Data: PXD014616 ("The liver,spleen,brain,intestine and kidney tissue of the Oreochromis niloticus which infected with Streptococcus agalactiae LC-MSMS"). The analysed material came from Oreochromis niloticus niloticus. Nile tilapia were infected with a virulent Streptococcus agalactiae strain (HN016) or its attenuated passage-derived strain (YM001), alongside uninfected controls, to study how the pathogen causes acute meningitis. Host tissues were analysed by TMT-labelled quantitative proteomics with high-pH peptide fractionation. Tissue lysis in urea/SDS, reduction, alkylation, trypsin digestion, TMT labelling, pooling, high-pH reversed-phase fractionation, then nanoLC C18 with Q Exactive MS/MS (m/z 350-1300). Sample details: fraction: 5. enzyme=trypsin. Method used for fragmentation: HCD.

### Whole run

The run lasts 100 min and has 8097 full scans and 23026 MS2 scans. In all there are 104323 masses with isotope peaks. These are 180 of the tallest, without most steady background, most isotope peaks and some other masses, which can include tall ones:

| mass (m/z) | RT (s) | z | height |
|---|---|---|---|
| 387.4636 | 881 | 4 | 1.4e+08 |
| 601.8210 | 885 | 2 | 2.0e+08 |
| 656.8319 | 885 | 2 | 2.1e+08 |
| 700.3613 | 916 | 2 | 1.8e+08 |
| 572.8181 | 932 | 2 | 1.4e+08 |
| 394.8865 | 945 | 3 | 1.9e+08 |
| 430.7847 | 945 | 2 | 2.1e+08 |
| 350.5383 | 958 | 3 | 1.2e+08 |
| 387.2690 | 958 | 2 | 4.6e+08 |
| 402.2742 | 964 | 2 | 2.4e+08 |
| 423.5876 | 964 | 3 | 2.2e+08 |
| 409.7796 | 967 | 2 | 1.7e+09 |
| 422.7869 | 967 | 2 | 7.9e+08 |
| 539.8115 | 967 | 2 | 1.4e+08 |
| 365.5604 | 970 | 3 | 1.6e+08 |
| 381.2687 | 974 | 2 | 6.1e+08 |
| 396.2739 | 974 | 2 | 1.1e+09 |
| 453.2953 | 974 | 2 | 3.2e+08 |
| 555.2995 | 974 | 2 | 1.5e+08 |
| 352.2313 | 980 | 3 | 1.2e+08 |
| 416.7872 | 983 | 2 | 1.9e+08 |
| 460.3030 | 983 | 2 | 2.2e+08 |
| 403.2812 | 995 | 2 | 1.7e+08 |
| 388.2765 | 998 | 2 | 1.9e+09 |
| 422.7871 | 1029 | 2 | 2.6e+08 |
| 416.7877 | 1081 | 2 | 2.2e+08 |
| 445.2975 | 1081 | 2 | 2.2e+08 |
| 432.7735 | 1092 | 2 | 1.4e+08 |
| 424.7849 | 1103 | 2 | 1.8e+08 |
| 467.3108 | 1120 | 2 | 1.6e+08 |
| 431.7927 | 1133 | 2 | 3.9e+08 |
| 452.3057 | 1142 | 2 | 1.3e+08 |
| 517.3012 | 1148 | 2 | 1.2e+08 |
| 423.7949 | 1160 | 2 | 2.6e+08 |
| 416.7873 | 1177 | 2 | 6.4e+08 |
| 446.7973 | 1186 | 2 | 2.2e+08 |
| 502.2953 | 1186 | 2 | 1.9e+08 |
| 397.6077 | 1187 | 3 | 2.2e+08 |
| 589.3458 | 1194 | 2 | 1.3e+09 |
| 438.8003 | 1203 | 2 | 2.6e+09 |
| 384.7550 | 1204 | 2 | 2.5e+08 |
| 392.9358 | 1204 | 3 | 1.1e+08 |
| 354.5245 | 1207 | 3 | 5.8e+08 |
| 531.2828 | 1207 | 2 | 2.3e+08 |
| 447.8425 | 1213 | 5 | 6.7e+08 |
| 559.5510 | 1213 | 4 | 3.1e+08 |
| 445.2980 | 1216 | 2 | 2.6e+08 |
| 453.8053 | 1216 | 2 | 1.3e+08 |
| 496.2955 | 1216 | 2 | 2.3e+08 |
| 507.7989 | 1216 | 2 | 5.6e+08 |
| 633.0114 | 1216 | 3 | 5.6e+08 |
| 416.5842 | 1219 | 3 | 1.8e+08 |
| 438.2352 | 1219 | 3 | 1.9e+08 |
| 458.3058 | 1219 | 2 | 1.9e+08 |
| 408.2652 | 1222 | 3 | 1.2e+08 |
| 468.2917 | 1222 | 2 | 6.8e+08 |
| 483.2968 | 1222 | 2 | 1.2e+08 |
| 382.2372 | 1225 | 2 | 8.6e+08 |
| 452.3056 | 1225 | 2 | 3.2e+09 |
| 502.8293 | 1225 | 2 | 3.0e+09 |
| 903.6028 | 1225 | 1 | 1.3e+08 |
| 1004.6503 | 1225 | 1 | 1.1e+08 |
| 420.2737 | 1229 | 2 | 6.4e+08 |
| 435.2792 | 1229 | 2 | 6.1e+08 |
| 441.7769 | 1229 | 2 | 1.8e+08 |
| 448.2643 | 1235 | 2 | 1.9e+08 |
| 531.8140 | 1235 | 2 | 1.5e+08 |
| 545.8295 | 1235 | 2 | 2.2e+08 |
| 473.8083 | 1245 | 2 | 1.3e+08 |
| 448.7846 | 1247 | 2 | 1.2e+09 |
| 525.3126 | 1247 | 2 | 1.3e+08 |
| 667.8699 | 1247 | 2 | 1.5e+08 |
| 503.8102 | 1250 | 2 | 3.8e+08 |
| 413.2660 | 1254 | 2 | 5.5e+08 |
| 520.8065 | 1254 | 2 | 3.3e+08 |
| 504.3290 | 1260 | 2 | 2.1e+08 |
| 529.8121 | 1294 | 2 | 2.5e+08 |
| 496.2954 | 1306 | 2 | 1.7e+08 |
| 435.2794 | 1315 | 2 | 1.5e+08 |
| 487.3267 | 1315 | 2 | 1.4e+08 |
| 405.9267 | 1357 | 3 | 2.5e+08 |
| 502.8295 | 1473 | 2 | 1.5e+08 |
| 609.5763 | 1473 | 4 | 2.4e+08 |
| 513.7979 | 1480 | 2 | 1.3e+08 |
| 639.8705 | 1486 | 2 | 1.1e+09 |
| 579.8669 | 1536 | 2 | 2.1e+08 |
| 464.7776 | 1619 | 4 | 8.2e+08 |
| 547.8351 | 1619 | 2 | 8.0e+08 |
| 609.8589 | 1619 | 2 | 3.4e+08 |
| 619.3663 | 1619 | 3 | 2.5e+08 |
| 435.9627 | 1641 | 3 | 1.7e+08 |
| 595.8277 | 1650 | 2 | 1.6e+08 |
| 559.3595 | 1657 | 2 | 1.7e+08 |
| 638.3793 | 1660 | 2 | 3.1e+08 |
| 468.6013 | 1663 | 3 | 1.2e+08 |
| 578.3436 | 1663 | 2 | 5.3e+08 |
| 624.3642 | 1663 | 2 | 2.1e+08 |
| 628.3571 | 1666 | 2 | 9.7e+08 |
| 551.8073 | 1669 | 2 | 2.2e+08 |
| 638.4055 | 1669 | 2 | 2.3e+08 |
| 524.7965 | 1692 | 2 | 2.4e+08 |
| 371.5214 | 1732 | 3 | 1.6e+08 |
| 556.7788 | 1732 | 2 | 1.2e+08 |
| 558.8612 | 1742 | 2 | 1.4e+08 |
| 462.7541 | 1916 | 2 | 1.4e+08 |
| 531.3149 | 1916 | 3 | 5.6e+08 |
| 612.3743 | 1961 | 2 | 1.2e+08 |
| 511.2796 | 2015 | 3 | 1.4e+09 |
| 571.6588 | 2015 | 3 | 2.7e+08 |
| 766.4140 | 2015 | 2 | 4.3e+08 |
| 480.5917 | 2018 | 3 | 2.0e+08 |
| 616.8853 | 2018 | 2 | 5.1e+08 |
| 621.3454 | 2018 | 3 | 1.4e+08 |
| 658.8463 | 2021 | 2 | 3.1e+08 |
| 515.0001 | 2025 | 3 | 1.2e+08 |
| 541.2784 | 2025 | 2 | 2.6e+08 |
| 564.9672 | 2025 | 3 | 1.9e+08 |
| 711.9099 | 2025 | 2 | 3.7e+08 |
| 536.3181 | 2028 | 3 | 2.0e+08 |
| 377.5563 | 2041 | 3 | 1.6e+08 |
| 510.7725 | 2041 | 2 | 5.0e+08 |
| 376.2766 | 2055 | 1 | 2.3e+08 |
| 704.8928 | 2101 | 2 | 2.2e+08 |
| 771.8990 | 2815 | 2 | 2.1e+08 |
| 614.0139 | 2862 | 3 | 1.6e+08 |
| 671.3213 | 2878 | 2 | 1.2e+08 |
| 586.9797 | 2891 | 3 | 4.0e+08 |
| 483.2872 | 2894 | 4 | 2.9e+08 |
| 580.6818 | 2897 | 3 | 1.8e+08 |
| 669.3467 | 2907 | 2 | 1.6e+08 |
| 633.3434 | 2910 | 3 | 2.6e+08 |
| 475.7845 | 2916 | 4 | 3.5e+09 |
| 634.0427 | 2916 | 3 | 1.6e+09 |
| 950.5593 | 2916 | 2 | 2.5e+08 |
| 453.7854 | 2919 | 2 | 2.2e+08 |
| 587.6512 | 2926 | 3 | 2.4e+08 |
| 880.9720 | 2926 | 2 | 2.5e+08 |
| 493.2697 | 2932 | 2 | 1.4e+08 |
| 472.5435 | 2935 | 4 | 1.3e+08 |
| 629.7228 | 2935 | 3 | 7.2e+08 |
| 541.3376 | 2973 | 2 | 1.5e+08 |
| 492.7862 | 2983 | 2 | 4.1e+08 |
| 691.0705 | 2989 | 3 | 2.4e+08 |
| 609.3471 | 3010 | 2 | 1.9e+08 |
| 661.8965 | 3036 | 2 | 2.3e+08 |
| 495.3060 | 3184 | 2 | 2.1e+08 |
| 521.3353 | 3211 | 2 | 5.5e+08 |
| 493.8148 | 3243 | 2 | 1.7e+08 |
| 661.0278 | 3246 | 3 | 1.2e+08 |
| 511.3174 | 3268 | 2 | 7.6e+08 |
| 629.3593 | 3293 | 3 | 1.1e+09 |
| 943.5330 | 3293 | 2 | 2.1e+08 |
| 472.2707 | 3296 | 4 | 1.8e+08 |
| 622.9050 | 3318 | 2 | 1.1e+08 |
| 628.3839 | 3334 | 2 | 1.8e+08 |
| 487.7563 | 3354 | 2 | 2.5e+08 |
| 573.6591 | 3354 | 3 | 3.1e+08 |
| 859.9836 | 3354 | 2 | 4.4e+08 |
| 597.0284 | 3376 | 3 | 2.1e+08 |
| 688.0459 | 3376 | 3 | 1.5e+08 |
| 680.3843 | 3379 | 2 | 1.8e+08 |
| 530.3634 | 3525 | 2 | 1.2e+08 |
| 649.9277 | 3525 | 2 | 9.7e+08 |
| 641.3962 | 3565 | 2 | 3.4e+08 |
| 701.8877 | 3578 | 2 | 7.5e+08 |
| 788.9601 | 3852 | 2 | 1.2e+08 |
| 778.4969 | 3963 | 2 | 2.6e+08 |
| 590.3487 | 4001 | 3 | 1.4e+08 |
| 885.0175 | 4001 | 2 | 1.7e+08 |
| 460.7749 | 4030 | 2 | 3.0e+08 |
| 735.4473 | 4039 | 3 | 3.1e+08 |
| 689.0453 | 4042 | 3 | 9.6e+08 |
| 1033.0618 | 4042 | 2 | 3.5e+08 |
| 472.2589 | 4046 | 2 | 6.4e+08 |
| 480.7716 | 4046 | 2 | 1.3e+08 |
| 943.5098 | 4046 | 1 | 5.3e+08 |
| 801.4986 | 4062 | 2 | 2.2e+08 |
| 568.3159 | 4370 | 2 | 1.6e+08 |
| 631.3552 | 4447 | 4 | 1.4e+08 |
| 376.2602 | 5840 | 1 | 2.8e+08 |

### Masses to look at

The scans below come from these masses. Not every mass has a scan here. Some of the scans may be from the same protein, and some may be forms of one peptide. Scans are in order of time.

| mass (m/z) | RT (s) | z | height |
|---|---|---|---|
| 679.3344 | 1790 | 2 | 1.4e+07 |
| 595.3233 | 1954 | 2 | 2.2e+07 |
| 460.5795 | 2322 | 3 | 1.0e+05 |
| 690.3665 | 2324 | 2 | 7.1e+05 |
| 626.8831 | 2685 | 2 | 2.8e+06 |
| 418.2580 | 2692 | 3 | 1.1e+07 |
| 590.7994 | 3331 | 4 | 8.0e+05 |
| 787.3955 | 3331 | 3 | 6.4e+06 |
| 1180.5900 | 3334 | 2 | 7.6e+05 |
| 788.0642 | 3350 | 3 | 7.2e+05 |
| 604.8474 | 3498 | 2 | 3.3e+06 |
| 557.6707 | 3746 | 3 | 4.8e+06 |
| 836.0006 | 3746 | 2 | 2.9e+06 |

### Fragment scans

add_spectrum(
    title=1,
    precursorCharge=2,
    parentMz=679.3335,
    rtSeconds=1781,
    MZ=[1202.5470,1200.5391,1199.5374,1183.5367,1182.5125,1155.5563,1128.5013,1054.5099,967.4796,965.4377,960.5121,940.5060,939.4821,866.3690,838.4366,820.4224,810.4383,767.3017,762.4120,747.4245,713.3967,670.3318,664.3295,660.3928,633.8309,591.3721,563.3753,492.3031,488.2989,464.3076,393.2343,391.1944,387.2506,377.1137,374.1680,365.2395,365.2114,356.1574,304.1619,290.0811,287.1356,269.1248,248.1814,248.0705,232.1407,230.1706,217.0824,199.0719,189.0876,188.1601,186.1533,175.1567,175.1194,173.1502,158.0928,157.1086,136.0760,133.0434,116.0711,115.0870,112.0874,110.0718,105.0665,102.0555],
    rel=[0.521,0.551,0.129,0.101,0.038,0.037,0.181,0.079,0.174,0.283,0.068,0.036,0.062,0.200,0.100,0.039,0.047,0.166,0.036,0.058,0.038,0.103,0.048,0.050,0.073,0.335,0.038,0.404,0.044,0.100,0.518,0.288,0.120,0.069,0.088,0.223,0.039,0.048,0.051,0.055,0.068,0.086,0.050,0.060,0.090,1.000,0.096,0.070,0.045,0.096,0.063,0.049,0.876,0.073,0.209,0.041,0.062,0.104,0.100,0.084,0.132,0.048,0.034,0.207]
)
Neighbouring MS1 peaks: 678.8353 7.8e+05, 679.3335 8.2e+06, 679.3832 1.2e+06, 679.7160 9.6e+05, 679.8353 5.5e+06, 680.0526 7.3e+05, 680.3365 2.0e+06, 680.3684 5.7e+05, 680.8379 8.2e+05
Fragment matches: 175.1194 -> y1+ +R, 304.1619 -> y2+ +E, 391.1944 -> y3+ +S, 767.3017 -> y6+ +SC[+57.0215]E, 866.3690 -> y7+ +V, 965.4377 -> y8+ +V, 393.2343 -> b1+ +[+229.1629]-Y, 492.3031 -> b2+ +V, 591.3721 -> b3+ +V, 838.4366 -> b5+ +SC[+57.0215], 967.4796 -> b6+ +E, 1054.5099 -> b7+ +S, 157.1086 -> y1-H2O+, 158.0928 -> y1-NH3+, 287.1356 -> y2-NH3+, 374.1680 -> y3-NH3+, 660.3928 -> b4-H2O+, 820.4224 -> b5-H2O+, 365.2395 -> a1+, 464.3076 -> a2+, 563.3753 -> a3+, 810.4383 -> a5+, 939.4821 -> a6+, 670.3318 -> precursor-H2O++, 189.0876 -> ES-CO internal, 199.0719 -> ES-H2O internal, 217.0824 -> ES internal, 248.0705 -> SC[+57.0215] internal, 290.0811 -> C[+57.0215]E internal, 377.1137 -> SC[+57.0215]E internal, 102.0555 -> immonium E, 112.0874 -> immonium R-NH3, 133.0434 -> immonium C(cam), 136.0760 -> immonium Y, 230.1706 -> cleaved tag
Suggested sequence: [+229.1629]-YVVSC[+57.0215]ESER
Confidence in the match: firm
Could also be: none found
Protein: Tyrosine-protein phosphatase non-receptor type (PTPN6, A0A669EKV6)

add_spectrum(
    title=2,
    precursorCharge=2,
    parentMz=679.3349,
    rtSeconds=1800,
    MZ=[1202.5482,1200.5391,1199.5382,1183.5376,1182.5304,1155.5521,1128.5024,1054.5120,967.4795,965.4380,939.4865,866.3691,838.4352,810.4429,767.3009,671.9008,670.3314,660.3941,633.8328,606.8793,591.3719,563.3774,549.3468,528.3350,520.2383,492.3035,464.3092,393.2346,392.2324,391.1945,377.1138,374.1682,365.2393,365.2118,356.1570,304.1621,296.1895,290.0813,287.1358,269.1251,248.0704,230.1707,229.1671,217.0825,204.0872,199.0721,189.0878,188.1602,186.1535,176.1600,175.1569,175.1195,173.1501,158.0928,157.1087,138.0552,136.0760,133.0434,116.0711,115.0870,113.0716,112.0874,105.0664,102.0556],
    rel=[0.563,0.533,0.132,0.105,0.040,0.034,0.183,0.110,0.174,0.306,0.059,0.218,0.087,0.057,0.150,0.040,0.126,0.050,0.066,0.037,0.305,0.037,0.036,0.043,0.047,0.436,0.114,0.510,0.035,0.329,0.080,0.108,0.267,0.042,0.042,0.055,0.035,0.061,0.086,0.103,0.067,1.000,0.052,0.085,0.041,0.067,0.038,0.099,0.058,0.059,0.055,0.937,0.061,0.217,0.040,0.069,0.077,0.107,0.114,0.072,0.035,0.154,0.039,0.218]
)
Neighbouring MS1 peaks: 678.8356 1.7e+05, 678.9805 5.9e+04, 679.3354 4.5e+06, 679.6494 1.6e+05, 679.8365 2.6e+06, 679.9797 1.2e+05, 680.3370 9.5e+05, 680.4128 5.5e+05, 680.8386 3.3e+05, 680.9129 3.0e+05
The same precursor as scan 1 and at about the same time. Shared peaks include that scan's b6+, b7+, y1+, y2+, y3+, y6+, y7+ and y8+.
Fragment matches: 175.1195 -> y1+ +R, 304.1621 -> y2+ +E, 391.1945 -> y3+ +S, 520.2383 -> y4+ +E, 767.3009 -> y6+ +SC[+57.0215], 866.3691 -> y7+ +V, 965.4380 -> y8+ +V, 393.2346 -> b1+ +[+229.1629]-Y, 492.3035 -> b2+ +V, 591.3719 -> b3+ +V, 838.4352 -> b5+ +SC[+57.0215], 967.4795 -> b6+ +E, 1054.5120 -> b7+ +S, 157.1087 -> y1-H2O+, 158.0928 -> y1-NH3+, 287.1358 -> y2-NH3+, 374.1682 -> y3-NH3+, 660.3941 -> b4-H2O+, 365.2393 -> a1+, 464.3092 -> a2+, 563.3774 -> a3+, 810.4429 -> a5+, 939.4865 -> a6+, 670.3314 -> precursor-H2O++, 189.0878 -> ES-CO internal, 199.0721 -> ES-H2O internal, 217.0825 -> ES internal, 248.0704 -> SC[+57.0215] internal, 290.0813 -> C[+57.0215]E internal, 377.1138 -> SC[+57.0215]E internal, 102.0556 -> immonium E, 112.0874 -> immonium R-NH3, 133.0434 -> immonium C(cam), 136.0760 -> immonium Y, 230.1707 -> cleaved tag
Suggested sequence: [+229.1629]-YVVSC[+57.0215]ESER
Confidence in the match: firm
Could also be: none found
Protein: Tyrosine-protein phosphatase non-receptor type (PTPN6, A0A669EKV6)

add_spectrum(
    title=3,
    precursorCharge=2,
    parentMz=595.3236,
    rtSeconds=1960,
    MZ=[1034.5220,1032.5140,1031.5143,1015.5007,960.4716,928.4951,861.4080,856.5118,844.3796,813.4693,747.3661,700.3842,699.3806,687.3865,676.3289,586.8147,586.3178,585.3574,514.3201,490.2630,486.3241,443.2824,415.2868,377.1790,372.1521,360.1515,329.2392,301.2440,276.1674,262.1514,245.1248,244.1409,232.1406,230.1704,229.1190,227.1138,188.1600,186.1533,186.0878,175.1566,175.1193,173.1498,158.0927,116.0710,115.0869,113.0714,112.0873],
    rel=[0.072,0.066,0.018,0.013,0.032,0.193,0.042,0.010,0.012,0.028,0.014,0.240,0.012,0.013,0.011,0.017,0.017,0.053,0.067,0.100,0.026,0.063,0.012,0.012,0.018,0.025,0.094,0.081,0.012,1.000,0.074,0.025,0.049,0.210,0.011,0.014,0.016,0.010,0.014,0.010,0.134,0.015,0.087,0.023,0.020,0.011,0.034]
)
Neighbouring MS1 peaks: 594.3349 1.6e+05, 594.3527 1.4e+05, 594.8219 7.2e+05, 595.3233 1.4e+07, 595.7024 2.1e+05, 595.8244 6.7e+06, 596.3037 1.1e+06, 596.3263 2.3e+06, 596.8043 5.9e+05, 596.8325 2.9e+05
Fragment matches: 175.1193 -> y1+ +R, 262.1514 -> y2+ +S, 377.1790 -> y3+ +D, 490.2630 -> y4+ +I, 676.3289 -> y6+ +AD, 747.3661 -> y7+ +A, 861.4080 -> y8+ +N, 329.2392 -> b1+ +[+229.1629]-V, 443.2824 -> b2+ +N, 514.3201 -> b3+ +A, 585.3574 -> b4+ +A, 700.3842 -> b5+ +D, 813.4693 -> b6+ +I, 928.4951 -> b7+ +D, 158.0927 -> y1-NH3+, 244.1409 -> y2-H2O+, 245.1248 -> y2-NH3+, 360.1515 -> y3-NH3+, 844.3796 -> y8-NH3+, 301.2440 -> a1+, 415.2868 -> a2+, 486.3241 -> a3+, 586.3178 -> precursor-H2O++, 586.8147 -> precursor-NH3++, 186.0878 -> NA internal, 229.1190 -> DI internal, 372.1521 -> NAAD internal, 112.0873 -> immonium R-NH3, 230.1704 -> cleaved tag
Suggested sequence: [+229.1629]-VNAADIDSR
Confidence in the match: firm
Could also be: none found
Protein: Tyrosine-protein phosphatase non-receptor type (PTPN6, A0A669EKV6)

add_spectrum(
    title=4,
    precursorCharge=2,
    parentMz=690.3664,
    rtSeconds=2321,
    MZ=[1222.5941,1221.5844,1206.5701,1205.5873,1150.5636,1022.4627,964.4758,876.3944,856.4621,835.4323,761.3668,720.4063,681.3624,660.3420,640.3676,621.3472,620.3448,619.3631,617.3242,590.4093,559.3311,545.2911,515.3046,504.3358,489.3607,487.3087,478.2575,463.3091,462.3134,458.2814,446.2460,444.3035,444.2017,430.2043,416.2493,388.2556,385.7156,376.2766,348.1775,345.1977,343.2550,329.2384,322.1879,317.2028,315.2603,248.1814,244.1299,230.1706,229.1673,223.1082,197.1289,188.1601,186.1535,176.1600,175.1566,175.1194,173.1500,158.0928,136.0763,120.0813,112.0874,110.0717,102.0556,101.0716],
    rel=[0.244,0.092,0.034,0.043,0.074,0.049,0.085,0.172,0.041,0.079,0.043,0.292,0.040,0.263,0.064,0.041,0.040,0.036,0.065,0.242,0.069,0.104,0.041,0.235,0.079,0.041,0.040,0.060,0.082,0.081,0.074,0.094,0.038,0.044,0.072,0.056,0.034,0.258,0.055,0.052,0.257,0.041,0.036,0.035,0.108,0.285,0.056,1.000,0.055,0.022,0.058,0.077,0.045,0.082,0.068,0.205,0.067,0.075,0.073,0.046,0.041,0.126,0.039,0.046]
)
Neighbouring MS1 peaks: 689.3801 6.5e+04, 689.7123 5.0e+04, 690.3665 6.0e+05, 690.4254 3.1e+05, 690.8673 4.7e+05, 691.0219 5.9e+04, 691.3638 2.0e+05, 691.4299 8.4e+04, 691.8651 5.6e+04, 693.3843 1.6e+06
Fragment matches: 376.2766 -> y1+ +K[+229.1629], 504.3358 -> y2+ +Q, 619.3631 -> y3+ +D, 835.4323 -> y5+ +SE, 964.4758 -> y6+ +E, 416.2493 -> b1+ +[+229.1629]-W, 545.2911 -> b2+ +E, 761.3668 -> b4+ +SE, 876.3944 -> b5+ +D, 487.3087 -> y2-NH3+, 388.2556 -> a1+, 681.3624 -> precursor-H2O++, 101.0716 -> immonium Q, 102.0556 -> immonium E, 230.1706 -> cleaved tag
Suggested sequence: [+229.1629]-WESEDQK[+229.1629]
Confidence in the match: good
Could also be: none found
Protein: Tyrosine-protein phosphatase non-receptor type (PTPN6, A0A669EKV6)

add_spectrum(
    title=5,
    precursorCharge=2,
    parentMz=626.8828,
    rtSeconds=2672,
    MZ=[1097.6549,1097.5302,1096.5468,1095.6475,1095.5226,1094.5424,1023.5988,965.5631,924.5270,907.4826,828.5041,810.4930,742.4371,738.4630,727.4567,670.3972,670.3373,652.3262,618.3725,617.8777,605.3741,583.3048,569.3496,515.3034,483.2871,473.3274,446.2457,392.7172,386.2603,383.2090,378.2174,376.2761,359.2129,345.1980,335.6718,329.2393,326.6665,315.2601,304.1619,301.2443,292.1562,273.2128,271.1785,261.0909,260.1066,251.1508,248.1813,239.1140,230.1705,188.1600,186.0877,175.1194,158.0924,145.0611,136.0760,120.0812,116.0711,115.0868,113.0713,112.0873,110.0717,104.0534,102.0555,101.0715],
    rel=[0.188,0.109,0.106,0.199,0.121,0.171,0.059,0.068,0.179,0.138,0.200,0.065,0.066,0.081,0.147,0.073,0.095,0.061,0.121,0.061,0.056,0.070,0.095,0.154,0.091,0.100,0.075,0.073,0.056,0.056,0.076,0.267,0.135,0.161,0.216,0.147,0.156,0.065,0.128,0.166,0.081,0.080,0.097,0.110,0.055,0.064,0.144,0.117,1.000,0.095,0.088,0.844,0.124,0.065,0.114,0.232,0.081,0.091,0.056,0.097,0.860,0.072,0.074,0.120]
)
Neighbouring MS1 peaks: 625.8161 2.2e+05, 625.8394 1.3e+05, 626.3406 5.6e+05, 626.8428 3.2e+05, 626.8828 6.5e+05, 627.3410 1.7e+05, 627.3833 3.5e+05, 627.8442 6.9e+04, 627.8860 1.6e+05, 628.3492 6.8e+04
Fragment matches: 175.1194 -> y1+ +R, 738.4630 -> y6+, 924.5270 -> y8+ +GE, 329.2393 -> b1+ +[+229.1629]-V, 386.2603 -> b2+ +G, 515.3034 -> b3+ +E, 727.4567 -> b5+ +LV, 828.5041 -> b6+ +T, 965.5631 -> b7+ +H, 483.2871 -> b7++, 158.0924 -> y1-NH3+, 271.1785 -> y2-NH3+, 810.4930 -> b6-H2O+, 301.2443 -> a1+, 617.8777 -> precursor-H2O++, 618.3725 -> precursor-NH3++, 102.0555 -> immonium E, 110.0717 -> immonium H, 112.0873 -> immonium R-NH3, 230.1705 -> cleaved tag
Suggested sequence: [+229.1629]-VGELVTHIR
Confidence in the match: firm
Could also be: none found
Protein: Tyrosine-protein phosphatase non-receptor type (PTPN6, A0A669EKV6)

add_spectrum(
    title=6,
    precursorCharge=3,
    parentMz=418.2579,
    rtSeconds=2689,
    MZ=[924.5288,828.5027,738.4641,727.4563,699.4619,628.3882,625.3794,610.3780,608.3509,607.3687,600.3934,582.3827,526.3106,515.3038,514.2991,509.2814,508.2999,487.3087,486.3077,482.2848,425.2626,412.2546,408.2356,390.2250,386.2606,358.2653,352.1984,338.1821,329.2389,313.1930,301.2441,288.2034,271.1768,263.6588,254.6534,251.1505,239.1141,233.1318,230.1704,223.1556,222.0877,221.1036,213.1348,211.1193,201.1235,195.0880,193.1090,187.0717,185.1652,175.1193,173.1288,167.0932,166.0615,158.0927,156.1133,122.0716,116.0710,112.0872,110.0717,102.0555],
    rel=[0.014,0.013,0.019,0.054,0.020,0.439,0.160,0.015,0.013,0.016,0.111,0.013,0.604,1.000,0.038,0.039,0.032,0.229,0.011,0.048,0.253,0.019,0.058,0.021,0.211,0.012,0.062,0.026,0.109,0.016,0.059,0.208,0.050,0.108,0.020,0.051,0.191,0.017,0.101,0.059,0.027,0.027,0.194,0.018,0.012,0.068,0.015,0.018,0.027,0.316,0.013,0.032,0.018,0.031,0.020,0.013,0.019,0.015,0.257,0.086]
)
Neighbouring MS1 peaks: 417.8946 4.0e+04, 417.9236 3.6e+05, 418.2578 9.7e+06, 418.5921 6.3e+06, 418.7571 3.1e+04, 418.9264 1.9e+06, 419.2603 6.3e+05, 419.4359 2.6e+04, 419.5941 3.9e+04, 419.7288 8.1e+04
Same neutral mass as scan 5, at another charge and at about the same time. Shared peaks include that scan's b1+, b2+, b3+, b5+, b6+, y1+, y6+ and y8+.
Fragment matches: 175.1193 -> y1+ +R, 288.2034 -> y2+ +I, 425.2626 -> y3+ +H, 213.1348 -> y3++, 526.3106 -> y4+ +T, 263.6588 -> y4++, 625.3794 -> y5+ +V, 313.1930 -> y5++, 738.4641 -> y6+ +L, 924.5288 -> y8+ +GE, 329.2389 -> b1+ +[+229.1629]-V, 386.2606 -> b2+ +G, 515.3038 -> b3+ +E, 628.3882 -> b4+ +L, 727.4563 -> b5+ +V, 828.5027 -> b6+ +T, 158.0927 -> y1-NH3+, 271.1768 -> y2-NH3+, 408.2356 -> y3-NH3+, 508.2999 -> y4-H2O+, 509.2814 -> y4-NH3+, 254.6534 -> y4-H2O++, 607.3687 -> y5-H2O+, 608.3509 -> y5-NH3+, 610.3780 -> b4-H2O+, 301.2441 -> a1+, 358.2653 -> a2+, 487.3087 -> a3+, 600.3934 -> a4+, 699.4619 -> a5+, 412.2546 -> precursor-H2O+++, 173.1288 -> VT-CO internal, 187.0717 -> GE internal, 201.1235 -> VT internal, 211.1193 -> TH-CO internal, 221.1036 -> TH-H2O internal, 223.1556 -> HI-CO internal, 239.1141 -> TH internal, 251.1505 -> HI internal, 338.1821 -> VTH internal, 352.1984 -> THI internal, 102.0555 -> immonium E, 110.0717 -> immonium H, 112.0872 -> immonium R-NH3, 230.1704 -> cleaved tag
Suggested sequence: [+229.1629]-VGELVTHIR
Confidence in the match: firm
Could also be: none found
Protein: Tyrosine-protein phosphatase non-receptor type (PTPN6, A0A669EKV6)

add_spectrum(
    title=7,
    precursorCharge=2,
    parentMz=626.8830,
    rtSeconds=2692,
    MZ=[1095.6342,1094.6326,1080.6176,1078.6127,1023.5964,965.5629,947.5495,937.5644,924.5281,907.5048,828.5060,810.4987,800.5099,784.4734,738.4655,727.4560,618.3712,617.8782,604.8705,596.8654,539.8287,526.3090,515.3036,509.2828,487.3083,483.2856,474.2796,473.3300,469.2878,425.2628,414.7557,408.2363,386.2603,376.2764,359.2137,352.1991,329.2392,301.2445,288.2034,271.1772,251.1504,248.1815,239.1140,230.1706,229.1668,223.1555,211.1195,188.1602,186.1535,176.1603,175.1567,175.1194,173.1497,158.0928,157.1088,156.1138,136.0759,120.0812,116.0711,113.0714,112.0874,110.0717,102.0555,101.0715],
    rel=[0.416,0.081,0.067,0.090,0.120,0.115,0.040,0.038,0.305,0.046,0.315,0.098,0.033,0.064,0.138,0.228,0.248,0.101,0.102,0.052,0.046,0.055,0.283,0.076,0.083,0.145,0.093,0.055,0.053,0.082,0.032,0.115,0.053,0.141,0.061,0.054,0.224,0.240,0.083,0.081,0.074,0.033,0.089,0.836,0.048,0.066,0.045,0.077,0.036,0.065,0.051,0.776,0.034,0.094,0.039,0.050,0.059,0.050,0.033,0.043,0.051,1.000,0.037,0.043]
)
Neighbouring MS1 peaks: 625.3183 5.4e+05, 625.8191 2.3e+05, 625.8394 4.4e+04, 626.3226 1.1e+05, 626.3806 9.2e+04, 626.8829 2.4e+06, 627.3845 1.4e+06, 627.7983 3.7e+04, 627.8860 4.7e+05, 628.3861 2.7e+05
The same precursor as scan 5 and at about the same time. Shared peaks include that scan's b3+, b5+, b6+, b7+, b7++, y1+, y6+ and y8+.
Fragment matches: 175.1194 -> y1+ +R, 288.2034 -> y2+ +I, 425.2628 -> y3+ +H, 526.3090 -> y4+ +T, 738.4655 -> y6+ +LV, 924.5281 -> y8+ +GE, 329.2392 -> b1+ +[+229.1629]-V, 386.2603 -> b2+ +G, 515.3036 -> b3+ +E, 727.4560 -> b5+ +LV, 828.5060 -> b6+ +T, 965.5629 -> b7+ +H, 483.2856 -> b7++, 539.8287 -> b8++ +I, 157.1088 -> y1-H2O+, 158.0928 -> y1-NH3+, 271.1772 -> y2-NH3+, 408.2363 -> y3-NH3+, 509.2828 -> y4-NH3+, 907.5048 -> y8-NH3+, 810.4987 -> b6-H2O+, 947.5495 -> b7-H2O+, 474.2796 -> b7-H2O++, 301.2445 -> a1+, 487.3083 -> a3+, 800.5099 -> a6+, 937.5644 -> a7+, 617.8782 -> precursor-H2O++, 618.3712 -> precursor-NH3++, 211.1195 -> TH-CO internal, 223.1555 -> HI-CO internal, 239.1140 -> TH internal, 251.1504 -> HI internal, 352.1991 -> THI internal, 102.0555 -> immonium E, 110.0717 -> immonium H, 112.0874 -> immonium R-NH3, 230.1706 -> cleaved tag
Suggested sequence: [+229.1629]-VGELVTHIR
Confidence in the match: firm
Could also be: none found
Protein: Tyrosine-protein phosphatase non-receptor type (PTPN6, A0A669EKV6)

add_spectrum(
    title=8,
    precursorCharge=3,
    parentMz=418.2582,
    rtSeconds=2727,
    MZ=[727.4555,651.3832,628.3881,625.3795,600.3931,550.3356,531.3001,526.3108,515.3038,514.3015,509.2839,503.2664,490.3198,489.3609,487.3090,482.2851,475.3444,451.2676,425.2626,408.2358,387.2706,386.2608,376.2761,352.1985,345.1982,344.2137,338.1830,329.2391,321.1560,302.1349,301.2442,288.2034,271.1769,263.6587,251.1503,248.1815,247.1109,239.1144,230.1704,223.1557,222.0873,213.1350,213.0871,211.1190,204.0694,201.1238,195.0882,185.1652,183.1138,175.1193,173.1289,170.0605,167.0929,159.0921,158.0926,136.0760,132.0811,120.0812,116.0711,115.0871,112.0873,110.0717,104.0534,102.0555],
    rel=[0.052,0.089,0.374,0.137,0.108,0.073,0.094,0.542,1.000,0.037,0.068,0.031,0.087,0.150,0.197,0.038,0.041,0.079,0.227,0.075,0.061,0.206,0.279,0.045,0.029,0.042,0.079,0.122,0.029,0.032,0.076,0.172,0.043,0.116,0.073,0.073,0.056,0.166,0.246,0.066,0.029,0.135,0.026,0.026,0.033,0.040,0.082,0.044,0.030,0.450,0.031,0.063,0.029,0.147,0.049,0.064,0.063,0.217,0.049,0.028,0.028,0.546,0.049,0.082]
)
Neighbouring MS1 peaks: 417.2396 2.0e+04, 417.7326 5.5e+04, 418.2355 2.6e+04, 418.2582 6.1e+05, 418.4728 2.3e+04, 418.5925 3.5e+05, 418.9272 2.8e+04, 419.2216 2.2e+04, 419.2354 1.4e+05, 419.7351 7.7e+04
The same precursor as scan 6. Shared peaks include that scan's b5+, y1+, y2+, y3+, y3++, y4+, y4++ and y5+.
Fragment matches: 175.1193 -> y1+ +R, 288.2034 -> y2+ +I, 425.2626 -> y3+ +H, 213.1350 -> y3++, 526.3108 -> y4+ +T, 263.6587 -> y4++, 625.3795 -> y5+ +V, 329.2391 -> b1+ +[+229.1629]-V, 386.2608 -> b2+ +G, 515.3038 -> b3+ +E, 628.3881 -> b4+ +L, 727.4555 -> b5+ +V, 158.0926 -> y1-NH3+, 271.1769 -> y2-NH3+, 408.2358 -> y3-NH3+, 509.2839 -> y4-NH3+, 301.2442 -> a1+, 487.3090 -> a3+, 600.3931 -> a4+, 173.1289 -> VT-CO internal, 183.1138 -> VT-H2O internal, 201.1238 -> VT internal, 211.1190 -> TH-CO internal, 223.1557 -> HI-CO internal, 239.1144 -> TH internal, 251.1503 -> HI internal, 338.1830 -> VTH internal, 352.1985 -> THI internal, 451.2676 -> LVTH internal, 102.0555 -> immonium E, 110.0717 -> immonium H, 112.0873 -> immonium R-NH3, 230.1704 -> cleaved tag
Suggested sequence: [+229.1629]-VGELVTHIR
Confidence in the match: firm
Could also be: none found
Protein: Tyrosine-protein phosphatase non-receptor type (PTPN6, A0A669EKV6)

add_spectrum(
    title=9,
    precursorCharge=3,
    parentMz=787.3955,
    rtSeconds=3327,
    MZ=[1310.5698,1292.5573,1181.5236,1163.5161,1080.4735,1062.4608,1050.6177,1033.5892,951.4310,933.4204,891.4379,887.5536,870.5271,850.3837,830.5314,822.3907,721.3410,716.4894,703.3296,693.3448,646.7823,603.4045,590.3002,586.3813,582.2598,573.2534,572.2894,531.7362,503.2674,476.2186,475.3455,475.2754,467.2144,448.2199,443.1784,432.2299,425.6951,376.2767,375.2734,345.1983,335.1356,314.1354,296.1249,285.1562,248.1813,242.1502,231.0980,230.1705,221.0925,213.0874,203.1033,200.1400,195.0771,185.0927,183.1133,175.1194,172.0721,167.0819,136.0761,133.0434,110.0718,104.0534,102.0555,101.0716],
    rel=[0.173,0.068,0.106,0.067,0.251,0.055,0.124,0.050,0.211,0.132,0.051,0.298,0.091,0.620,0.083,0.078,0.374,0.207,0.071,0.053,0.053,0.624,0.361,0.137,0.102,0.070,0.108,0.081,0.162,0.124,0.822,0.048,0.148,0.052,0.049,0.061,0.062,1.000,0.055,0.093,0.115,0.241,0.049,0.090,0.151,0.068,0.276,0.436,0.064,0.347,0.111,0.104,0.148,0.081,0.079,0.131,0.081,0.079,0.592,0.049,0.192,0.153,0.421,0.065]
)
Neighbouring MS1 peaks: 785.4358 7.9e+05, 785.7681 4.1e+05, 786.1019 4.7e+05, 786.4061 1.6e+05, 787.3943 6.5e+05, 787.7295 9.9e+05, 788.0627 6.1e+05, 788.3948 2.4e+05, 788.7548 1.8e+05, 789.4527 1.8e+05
Fragment matches: 376.2767 -> y1+ +K[+229.1629], 475.3455 -> y2+ +V, 603.4045 -> y3+ +Q, 716.4894 -> y4+ +L, 830.5314 -> y5+ +N, 887.5536 -> y6+ +G, 1050.6177 -> y7+ +Y, 345.1983 -> b1+ +[+229.1629]-D, 432.2299 -> b2+ +S, 503.2674 -> b3+ +A, 590.3002 -> b4+ +S, 721.3410 -> b5+ +M, 850.3837 -> b6+ +E, 951.4310 -> b7+ +T, 1080.4735 -> b8+ +E, 1181.5236 -> b9+ +T, 1310.5698 -> b10+ +E, 586.3813 -> y3-NH3+, 870.5271 -> y6-NH3+, 1033.5892 -> y7-NH3+, 572.2894 -> b4-H2O+, 703.3296 -> b5-H2O+, 933.4204 -> b7-H2O+, 1062.4608 -> b8-H2O+, 1163.5161 -> b9-H2O+, 1292.5573 -> b10-H2O+, 475.2754 -> a3+, 693.3448 -> a5+, 822.3907 -> a6+, 172.0721 -> GN internal, 203.1033 -> ET-CO internal, 213.0874 -> ET-H2O internal, 221.0925 -> YG internal, 231.0980 -> ET internal, 242.1502 -> LQ internal, 285.1562 -> GNL internal, 335.1356 -> YGN internal, 448.2199 -> YGNL internal, 101.0716 -> immonium Q, 102.0555 -> immonium E, 104.0534 -> immonium M, 136.0761 -> immonium Y, 230.1705 -> cleaved tag
Suggested sequence: [+229.1629]-DSASMETETEYGNLQVK[+229.1629]
Confidence in the match: firm
Could also be: none found
Protein: Tyrosine-protein phosphatase non-receptor type (PTPN6, A0A669EKV6)

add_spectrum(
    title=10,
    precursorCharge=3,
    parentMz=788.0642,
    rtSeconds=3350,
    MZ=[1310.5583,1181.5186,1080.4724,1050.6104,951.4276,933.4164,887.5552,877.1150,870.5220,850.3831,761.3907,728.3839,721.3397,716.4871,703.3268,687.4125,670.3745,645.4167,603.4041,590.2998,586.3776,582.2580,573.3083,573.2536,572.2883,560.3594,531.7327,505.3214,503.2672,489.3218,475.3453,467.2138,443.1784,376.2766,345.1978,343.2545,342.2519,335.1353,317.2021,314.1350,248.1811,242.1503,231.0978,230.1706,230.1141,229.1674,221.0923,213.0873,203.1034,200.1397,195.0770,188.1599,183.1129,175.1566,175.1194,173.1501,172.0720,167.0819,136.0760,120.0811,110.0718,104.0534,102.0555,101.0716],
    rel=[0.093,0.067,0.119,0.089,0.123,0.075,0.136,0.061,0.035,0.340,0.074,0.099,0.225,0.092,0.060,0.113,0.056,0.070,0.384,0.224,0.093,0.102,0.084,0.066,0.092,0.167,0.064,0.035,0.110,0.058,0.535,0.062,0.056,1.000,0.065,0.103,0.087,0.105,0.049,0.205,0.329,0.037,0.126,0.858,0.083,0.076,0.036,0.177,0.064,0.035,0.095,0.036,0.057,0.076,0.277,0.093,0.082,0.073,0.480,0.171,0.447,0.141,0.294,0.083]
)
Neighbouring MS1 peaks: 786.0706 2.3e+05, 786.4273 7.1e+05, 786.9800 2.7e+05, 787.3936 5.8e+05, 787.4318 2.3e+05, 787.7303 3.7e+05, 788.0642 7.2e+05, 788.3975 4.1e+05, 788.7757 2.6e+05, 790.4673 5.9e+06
Fragment matches: 376.2766 -> y1+ +K[+229.1629], 475.3453 -> y2+ +V, 603.4041 -> y3+ +Q, 716.4871 -> y4+ +L, 887.5552 -> y6+ +GN, 1050.6104 -> y7+ +Y, 345.1978 -> b1+ +[+229.1629]-D, 503.2672 -> b3+ +SA, 590.2998 -> b4+ +S, 721.3397 -> b5+ +M, 850.3831 -> b6+ +E, 951.4276 -> b7+ +T, 1080.4724 -> b8+ +E, 1181.5186 -> b9+ +T, 1310.5583 -> b10+ +E, 586.3776 -> y3-NH3+, 870.5220 -> y6-NH3+, 572.2883 -> b4-H2O+, 703.3268 -> b5-H2O+, 933.4164 -> b7-H2O+, 317.2021 -> a1+, 172.0720 -> GN internal, 203.1034 -> ET-CO internal, 213.0873 -> ET-H2O internal, 221.0923 -> YG internal, 231.0978 -> ET internal, 242.1503 -> LQ internal, 335.1353 -> YGN internal, 101.0716 -> immonium Q, 102.0555 -> immonium E, 104.0534 -> immonium M, 136.0760 -> immonium Y, 230.1706 -> cleaved tag
Suggested sequence: [+229.1629]-DSASMETETEYGNLQVK[+229.1629] via the M+2 peak
Confidence in the match: firm
Could also be: none found
Protein: Tyrosine-protein phosphatase non-receptor type (PTPN6, A0A669EKV6)

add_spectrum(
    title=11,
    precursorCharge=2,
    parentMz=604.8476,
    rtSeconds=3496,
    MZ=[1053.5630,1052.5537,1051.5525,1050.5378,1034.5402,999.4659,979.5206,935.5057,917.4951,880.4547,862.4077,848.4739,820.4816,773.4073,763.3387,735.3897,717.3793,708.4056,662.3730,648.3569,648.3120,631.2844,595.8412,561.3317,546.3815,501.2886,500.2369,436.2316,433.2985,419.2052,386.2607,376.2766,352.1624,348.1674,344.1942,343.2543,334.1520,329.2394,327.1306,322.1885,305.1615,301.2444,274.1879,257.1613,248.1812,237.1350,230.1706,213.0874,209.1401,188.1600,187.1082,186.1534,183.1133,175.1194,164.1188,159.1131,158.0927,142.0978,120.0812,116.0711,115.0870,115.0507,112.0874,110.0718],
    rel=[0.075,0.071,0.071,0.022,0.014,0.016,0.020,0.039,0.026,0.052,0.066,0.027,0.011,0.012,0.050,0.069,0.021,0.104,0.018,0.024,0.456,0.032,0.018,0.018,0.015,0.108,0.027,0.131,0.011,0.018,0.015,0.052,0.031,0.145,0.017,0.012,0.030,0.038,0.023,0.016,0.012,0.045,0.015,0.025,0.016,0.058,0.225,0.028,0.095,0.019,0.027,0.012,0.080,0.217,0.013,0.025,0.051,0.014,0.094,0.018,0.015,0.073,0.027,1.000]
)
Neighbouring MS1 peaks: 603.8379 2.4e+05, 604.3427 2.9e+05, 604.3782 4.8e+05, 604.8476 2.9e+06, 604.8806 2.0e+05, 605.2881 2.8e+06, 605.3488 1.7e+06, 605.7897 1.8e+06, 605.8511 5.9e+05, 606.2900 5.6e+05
Fragment matches: 175.1194 -> y1+ +R, 274.1879 -> y2+ +V, 561.3317 -> y5+ +SLS, 708.4056 -> y6+ +F, 880.4547 -> y8+ +GD, 329.2394 -> b1+ +[+229.1629]-V, 386.2607 -> b2+ +G, 501.2886 -> b3+ +D, 648.3569 -> b4+ +F, 735.3897 -> b5+ +S, 848.4739 -> b6+ +L, 935.5057 -> b7+ +S, 158.0927 -> y1-NH3+, 257.1613 -> y2-NH3+, 344.1942 -> y3-NH3+, 717.3793 -> b5-H2O+, 917.4951 -> b7-H2O+, 301.2444 -> a1+, 820.4816 -> a6+, 595.8412 -> precursor-H2O++, 112.0874 -> immonium R-NH3, 120.0812 -> immonium F, 230.1706 -> cleaved tag
Suggested sequence: [+229.1629]-VGDFSLSVR
Confidence in the match: firm
Could also be: none found
Protein: Tyrosine-protein phosphatase non-receptor type (PTPN6, A0A669EKV6)

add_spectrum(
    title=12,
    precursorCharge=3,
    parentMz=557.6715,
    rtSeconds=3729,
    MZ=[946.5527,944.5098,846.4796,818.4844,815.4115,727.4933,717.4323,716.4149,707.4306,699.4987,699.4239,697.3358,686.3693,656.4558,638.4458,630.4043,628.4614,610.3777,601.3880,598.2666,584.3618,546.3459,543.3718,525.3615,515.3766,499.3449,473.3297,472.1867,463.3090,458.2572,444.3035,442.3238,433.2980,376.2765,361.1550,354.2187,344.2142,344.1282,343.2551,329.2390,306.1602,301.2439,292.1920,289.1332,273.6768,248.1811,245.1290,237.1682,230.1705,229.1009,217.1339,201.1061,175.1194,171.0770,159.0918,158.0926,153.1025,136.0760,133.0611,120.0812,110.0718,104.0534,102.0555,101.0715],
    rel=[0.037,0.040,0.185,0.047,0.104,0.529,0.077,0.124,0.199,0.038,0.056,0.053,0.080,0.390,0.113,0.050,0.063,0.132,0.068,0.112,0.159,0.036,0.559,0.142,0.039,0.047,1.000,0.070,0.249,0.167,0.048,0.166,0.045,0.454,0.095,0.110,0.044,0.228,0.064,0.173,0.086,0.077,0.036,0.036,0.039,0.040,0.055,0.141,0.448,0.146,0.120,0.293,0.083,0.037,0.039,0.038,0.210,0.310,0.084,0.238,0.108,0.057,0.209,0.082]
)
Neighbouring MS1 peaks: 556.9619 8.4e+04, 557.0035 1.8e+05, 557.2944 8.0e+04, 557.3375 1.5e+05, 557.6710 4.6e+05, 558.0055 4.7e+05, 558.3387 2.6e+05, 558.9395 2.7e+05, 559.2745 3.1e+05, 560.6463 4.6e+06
Fragment matches: 376.2765 -> y1+ +K[+229.1629], 473.3297 -> y2+ +P, 237.1682 -> y2++, 601.3880 -> y3+ +Q, 716.4149 -> y4+ +D, 944.5098 -> y6+ +PM, 329.2390 -> b1+ +[+229.1629]-V, 442.3238 -> b2+ +L, 543.3718 -> b3+ +T, 656.4558 -> b4+ +I, 727.4933 -> b5+ +A, 584.3618 -> y3-NH3+, 525.3615 -> b3-H2O+, 638.4458 -> b4-H2O+, 301.2439 -> a1+, 515.3766 -> a3+, 628.4614 -> a4+, 699.4987 -> a5+, 201.1061 -> PM-CO internal, 229.1009 -> PM internal, 344.1282 -> PMD internal, 472.1867 -> PMDQ internal, 101.0715 -> immonium Q, 104.0534 -> immonium M, 230.1705 -> cleaved tag
Suggested sequence: [+229.1629]-VLTIAPMDQPK[+229.1629]
Confidence in the match: firm
Could also be: none found
Protein: Tyrosine-protein phosphatase non-receptor type (PTPN6, A0A669EKV6)

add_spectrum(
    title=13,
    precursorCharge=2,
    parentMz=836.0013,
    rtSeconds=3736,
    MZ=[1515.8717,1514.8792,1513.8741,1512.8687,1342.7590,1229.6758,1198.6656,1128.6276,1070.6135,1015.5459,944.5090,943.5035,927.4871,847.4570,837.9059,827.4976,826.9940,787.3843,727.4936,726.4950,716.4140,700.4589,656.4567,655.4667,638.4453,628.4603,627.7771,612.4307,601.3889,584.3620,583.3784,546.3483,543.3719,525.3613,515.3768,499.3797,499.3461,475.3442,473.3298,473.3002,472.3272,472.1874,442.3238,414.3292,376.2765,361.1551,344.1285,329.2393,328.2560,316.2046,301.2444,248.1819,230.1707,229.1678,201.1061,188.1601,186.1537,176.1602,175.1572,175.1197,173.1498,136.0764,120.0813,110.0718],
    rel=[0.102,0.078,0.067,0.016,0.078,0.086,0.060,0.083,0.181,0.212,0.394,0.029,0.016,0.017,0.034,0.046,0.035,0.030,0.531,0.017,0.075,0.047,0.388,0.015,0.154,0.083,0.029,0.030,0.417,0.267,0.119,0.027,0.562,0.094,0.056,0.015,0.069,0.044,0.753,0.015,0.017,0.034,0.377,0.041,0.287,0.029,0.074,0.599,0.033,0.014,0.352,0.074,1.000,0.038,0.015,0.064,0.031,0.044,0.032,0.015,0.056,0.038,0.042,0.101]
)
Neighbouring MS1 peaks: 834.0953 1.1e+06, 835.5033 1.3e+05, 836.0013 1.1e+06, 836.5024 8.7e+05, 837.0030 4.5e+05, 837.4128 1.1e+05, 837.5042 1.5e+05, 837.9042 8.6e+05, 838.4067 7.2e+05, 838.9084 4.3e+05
Same neutral mass as scan 12, at another charge and at about the same time. The peaks in common include scan 12's b3+, b4+, b5+, y1+, y2+, y3+, y4+ and y6+.
Fragment matches: 376.2765 -> y1+ +K[+229.1629], 473.3298 -> y2+ +P, 601.3889 -> y3+ +Q, 716.4140 -> y4+ +D, 847.4570 -> y5+ +M, 944.5090 -> y6+ +P, 1015.5459 -> y7+ +A, 1128.6276 -> y8+ +I, 1229.6758 -> y9+ +T, 1342.7590 -> y10+ +L, 329.2393 -> b1+ +[+229.1629]-V, 442.3238 -> b2+ +L, 543.3719 -> b3+ +T, 656.4567 -> b4+ +I, 727.4936 -> b5+ +A, 1070.6135 -> b8+ +PMD, 1198.6656 -> b9+ +Q, 583.3784 -> y3-H2O+, 584.3620 -> y3-NH3+, 927.4871 -> y6-NH3+, 525.3613 -> b3-H2O+, 638.4453 -> b4-H2O+, 301.2444 -> a1+, 414.3292 -> a2+, 515.3768 -> a3+, 628.4603 -> a4+, 826.9940 -> precursor-H2O++, 344.1285 -> PMD internal, 472.1874 -> PMDQ internal, 230.1707 -> cleaved tag, 827.4976 -> precursor-H2O++ isotope
Suggested sequence: [+229.1629]-VLTIAPMDQPK[+229.1629]
Confidence in the match: firm
Could also be: none found
Protein: Tyrosine-protein phosphatase non-receptor type (PTPN6, A0A669EKV6)

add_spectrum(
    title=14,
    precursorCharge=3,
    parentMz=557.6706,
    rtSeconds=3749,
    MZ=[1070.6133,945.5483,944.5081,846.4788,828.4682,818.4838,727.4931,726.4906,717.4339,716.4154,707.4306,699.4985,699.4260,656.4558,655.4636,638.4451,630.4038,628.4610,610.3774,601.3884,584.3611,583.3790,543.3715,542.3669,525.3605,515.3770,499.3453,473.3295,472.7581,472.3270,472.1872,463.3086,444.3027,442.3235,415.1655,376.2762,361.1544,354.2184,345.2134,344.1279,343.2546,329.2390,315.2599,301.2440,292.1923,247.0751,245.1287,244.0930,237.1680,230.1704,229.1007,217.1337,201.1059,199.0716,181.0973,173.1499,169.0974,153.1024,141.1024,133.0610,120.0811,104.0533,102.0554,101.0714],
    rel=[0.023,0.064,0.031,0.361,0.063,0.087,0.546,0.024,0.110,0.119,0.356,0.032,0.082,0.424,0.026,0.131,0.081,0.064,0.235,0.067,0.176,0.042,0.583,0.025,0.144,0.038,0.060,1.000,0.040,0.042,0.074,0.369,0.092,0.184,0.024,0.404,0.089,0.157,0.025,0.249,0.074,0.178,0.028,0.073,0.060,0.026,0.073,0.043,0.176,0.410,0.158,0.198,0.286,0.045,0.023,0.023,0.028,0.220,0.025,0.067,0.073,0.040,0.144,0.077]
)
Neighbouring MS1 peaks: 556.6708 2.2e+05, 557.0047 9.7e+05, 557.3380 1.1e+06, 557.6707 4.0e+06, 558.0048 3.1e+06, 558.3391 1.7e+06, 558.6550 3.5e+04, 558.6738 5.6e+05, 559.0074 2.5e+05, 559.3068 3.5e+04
Same neutral mass as scan 13, in a different charge state and at about the same time. The peaks in common include that scan's b4+, b5+, b8+, y1+, y2+, y3+, y4+ and y6+.
Fragment matches: 376.2762 -> y1+ +K[+229.1629], 473.3295 -> y2+ +P, 237.1680 -> y2++, 601.3884 -> y3+ +Q, 716.4154 -> y4+ +D, 944.5081 -> y6+ +PM, 472.7581 -> y6++, 329.2390 -> b1+ +[+229.1629]-V, 442.3235 -> b2+ +L, 543.3715 -> b3+ +T, 656.4558 -> b4+ +I, 727.4931 -> b5+ +A, 1070.6133 -> b8+ +PMD, 583.3790 -> y3-H2O+, 584.3611 -> y3-NH3+, 525.3605 -> b3-H2O+, 638.4451 -> b4-H2O+, 301.2440 -> a1+, 515.3770 -> a3+, 628.4610 -> a4+, 699.4985 -> a5+, 141.1024 -> AP-CO internal, 169.0974 -> AP internal, 201.1059 -> PM-CO internal, 229.1007 -> PM internal, 244.0930 -> DQ internal, 247.0751 -> MD internal, 344.1279 -> PMD internal, 415.1655 -> APMD internal, 472.1872 -> PMDQ internal, 101.0714 -> immonium Q, 104.0533 -> immonium M, 230.1704 -> cleaved tag
Suggested sequence: [+229.1629]-VLTIAPMDQPK[+229.1629]
Confidence in the match: firm
Could also be: none found
Protein: Tyrosine-protein phosphatase non-receptor type (PTPN6, A0A669EKV6)

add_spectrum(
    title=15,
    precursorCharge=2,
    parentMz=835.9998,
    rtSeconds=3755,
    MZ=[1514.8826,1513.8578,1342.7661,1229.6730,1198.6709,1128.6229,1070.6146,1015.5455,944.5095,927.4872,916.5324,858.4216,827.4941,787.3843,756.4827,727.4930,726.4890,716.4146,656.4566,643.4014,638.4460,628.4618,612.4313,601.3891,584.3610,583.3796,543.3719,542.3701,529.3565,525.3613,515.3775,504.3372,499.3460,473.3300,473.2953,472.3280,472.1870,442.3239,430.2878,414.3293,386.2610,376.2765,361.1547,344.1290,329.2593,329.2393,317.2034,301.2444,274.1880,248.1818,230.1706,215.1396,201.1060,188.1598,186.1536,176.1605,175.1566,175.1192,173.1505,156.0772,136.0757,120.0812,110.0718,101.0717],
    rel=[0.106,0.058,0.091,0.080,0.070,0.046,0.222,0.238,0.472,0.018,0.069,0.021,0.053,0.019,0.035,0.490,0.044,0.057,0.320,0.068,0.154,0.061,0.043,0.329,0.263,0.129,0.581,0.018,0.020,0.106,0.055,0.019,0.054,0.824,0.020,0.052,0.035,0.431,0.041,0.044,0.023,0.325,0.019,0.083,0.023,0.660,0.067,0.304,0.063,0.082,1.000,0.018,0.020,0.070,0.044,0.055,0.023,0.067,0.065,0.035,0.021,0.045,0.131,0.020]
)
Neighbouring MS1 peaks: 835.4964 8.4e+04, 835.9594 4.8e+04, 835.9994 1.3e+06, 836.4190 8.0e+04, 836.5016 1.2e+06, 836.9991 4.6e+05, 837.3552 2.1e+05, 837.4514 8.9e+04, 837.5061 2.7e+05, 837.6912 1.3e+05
The same precursor as scan 13 and at about the same time. Recurring here: that scan's y2+, y3+, y4+, y6+, y7+, y8+, y9+ and y10+.
Fragment matches: 376.2765 -> y1+ +K[+229.1629], 473.3300 -> y2+ +P, 601.3891 -> y3+ +Q, 716.4146 -> y4+ +D, 944.5095 -> y6+ +PM, 1015.5455 -> y7+ +A, 1128.6229 -> y8+ +I, 1229.6730 -> y9+ +T, 1342.7661 -> y10+ +L, 329.2393 -> b1+ +[+229.1629]-V, 442.3239 -> b2+ +L, 543.3719 -> b3+ +T, 656.4566 -> b4+ +I, 727.4930 -> b5+ +A, 1070.6146 -> b8+ +PMD, 1198.6709 -> b9+ +Q, 583.3796 -> y3-H2O+, 584.3610 -> y3-NH3+, 927.4872 -> y6-NH3+, 525.3613 -> b3-H2O+, 638.4460 -> b4-H2O+, 301.2444 -> a1+, 414.3293 -> a2+, 515.3775 -> a3+, 628.4618 -> a4+, 827.4941 -> precursor-NH3++, 215.1396 -> LT internal, 344.1290 -> PMD internal, 472.1870 -> PMDQ internal, 101.0717 -> immonium Q, 230.1706 -> cleaved tag
Suggested sequence: [+229.1629]-VLTIAPMDQPK[+229.1629]
Confidence in the match: firm
Could also be: none found
Protein: Tyrosine-protein phosphatase non-receptor type (PTPN6, A0A669EKV6)

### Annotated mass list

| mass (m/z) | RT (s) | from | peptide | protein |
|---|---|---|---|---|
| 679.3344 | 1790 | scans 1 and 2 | [+229.1629]-YVVSC[+57.0215]ESER | PTPN6 |
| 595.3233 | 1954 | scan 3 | [+229.1629]-VNAADIDSR | PTPN6 |
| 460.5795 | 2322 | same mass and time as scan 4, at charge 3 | [+229.1629]-WESEDQK[+229.1629] | PTPN6 |
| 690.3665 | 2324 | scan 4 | [+229.1629]-WESEDQK[+229.1629] | PTPN6 |
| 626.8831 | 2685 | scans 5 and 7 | [+229.1629]-VGELVTHIR | PTPN6 |
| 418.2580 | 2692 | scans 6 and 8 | [+229.1629]-VGELVTHIR | PTPN6 |
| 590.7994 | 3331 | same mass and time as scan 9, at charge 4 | [+229.1629]-DSASMETETEYGNLQVK[+229.1629] | PTPN6 |
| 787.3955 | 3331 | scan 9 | [+229.1629]-DSASMETETEYGNLQVK[+229.1629] | PTPN6 |
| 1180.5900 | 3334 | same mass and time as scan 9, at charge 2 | [+229.1629]-DSASMETETEYGNLQVK[+229.1629] | PTPN6 |
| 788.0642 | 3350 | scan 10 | [+229.1629]-DSASMETETEYGNLQVK[+229.1629] via the M+2 peak | PTPN6 |
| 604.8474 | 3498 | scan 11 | [+229.1629]-VGDFSLSVR | PTPN6 |
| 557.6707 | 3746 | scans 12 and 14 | [+229.1629]-VLTIAPMDQPK[+229.1629] | PTPN6 |
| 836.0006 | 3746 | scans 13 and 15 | [+229.1629]-VLTIAPMDQPK[+229.1629] | PTPN6 |

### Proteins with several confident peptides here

- Scans 1, 2, 3, 4, 5, 6, 7, 8, 9, 10, 11, 12, 13, 14 and 15: 7 peptides of Tyrosine-protein phosphatase non-receptor type (PTPN6, A0A669EKV6). These scans cover residues 44-61, 224-232, 323-329, 387-395, 404-414 and 533-549 of its 590 residues.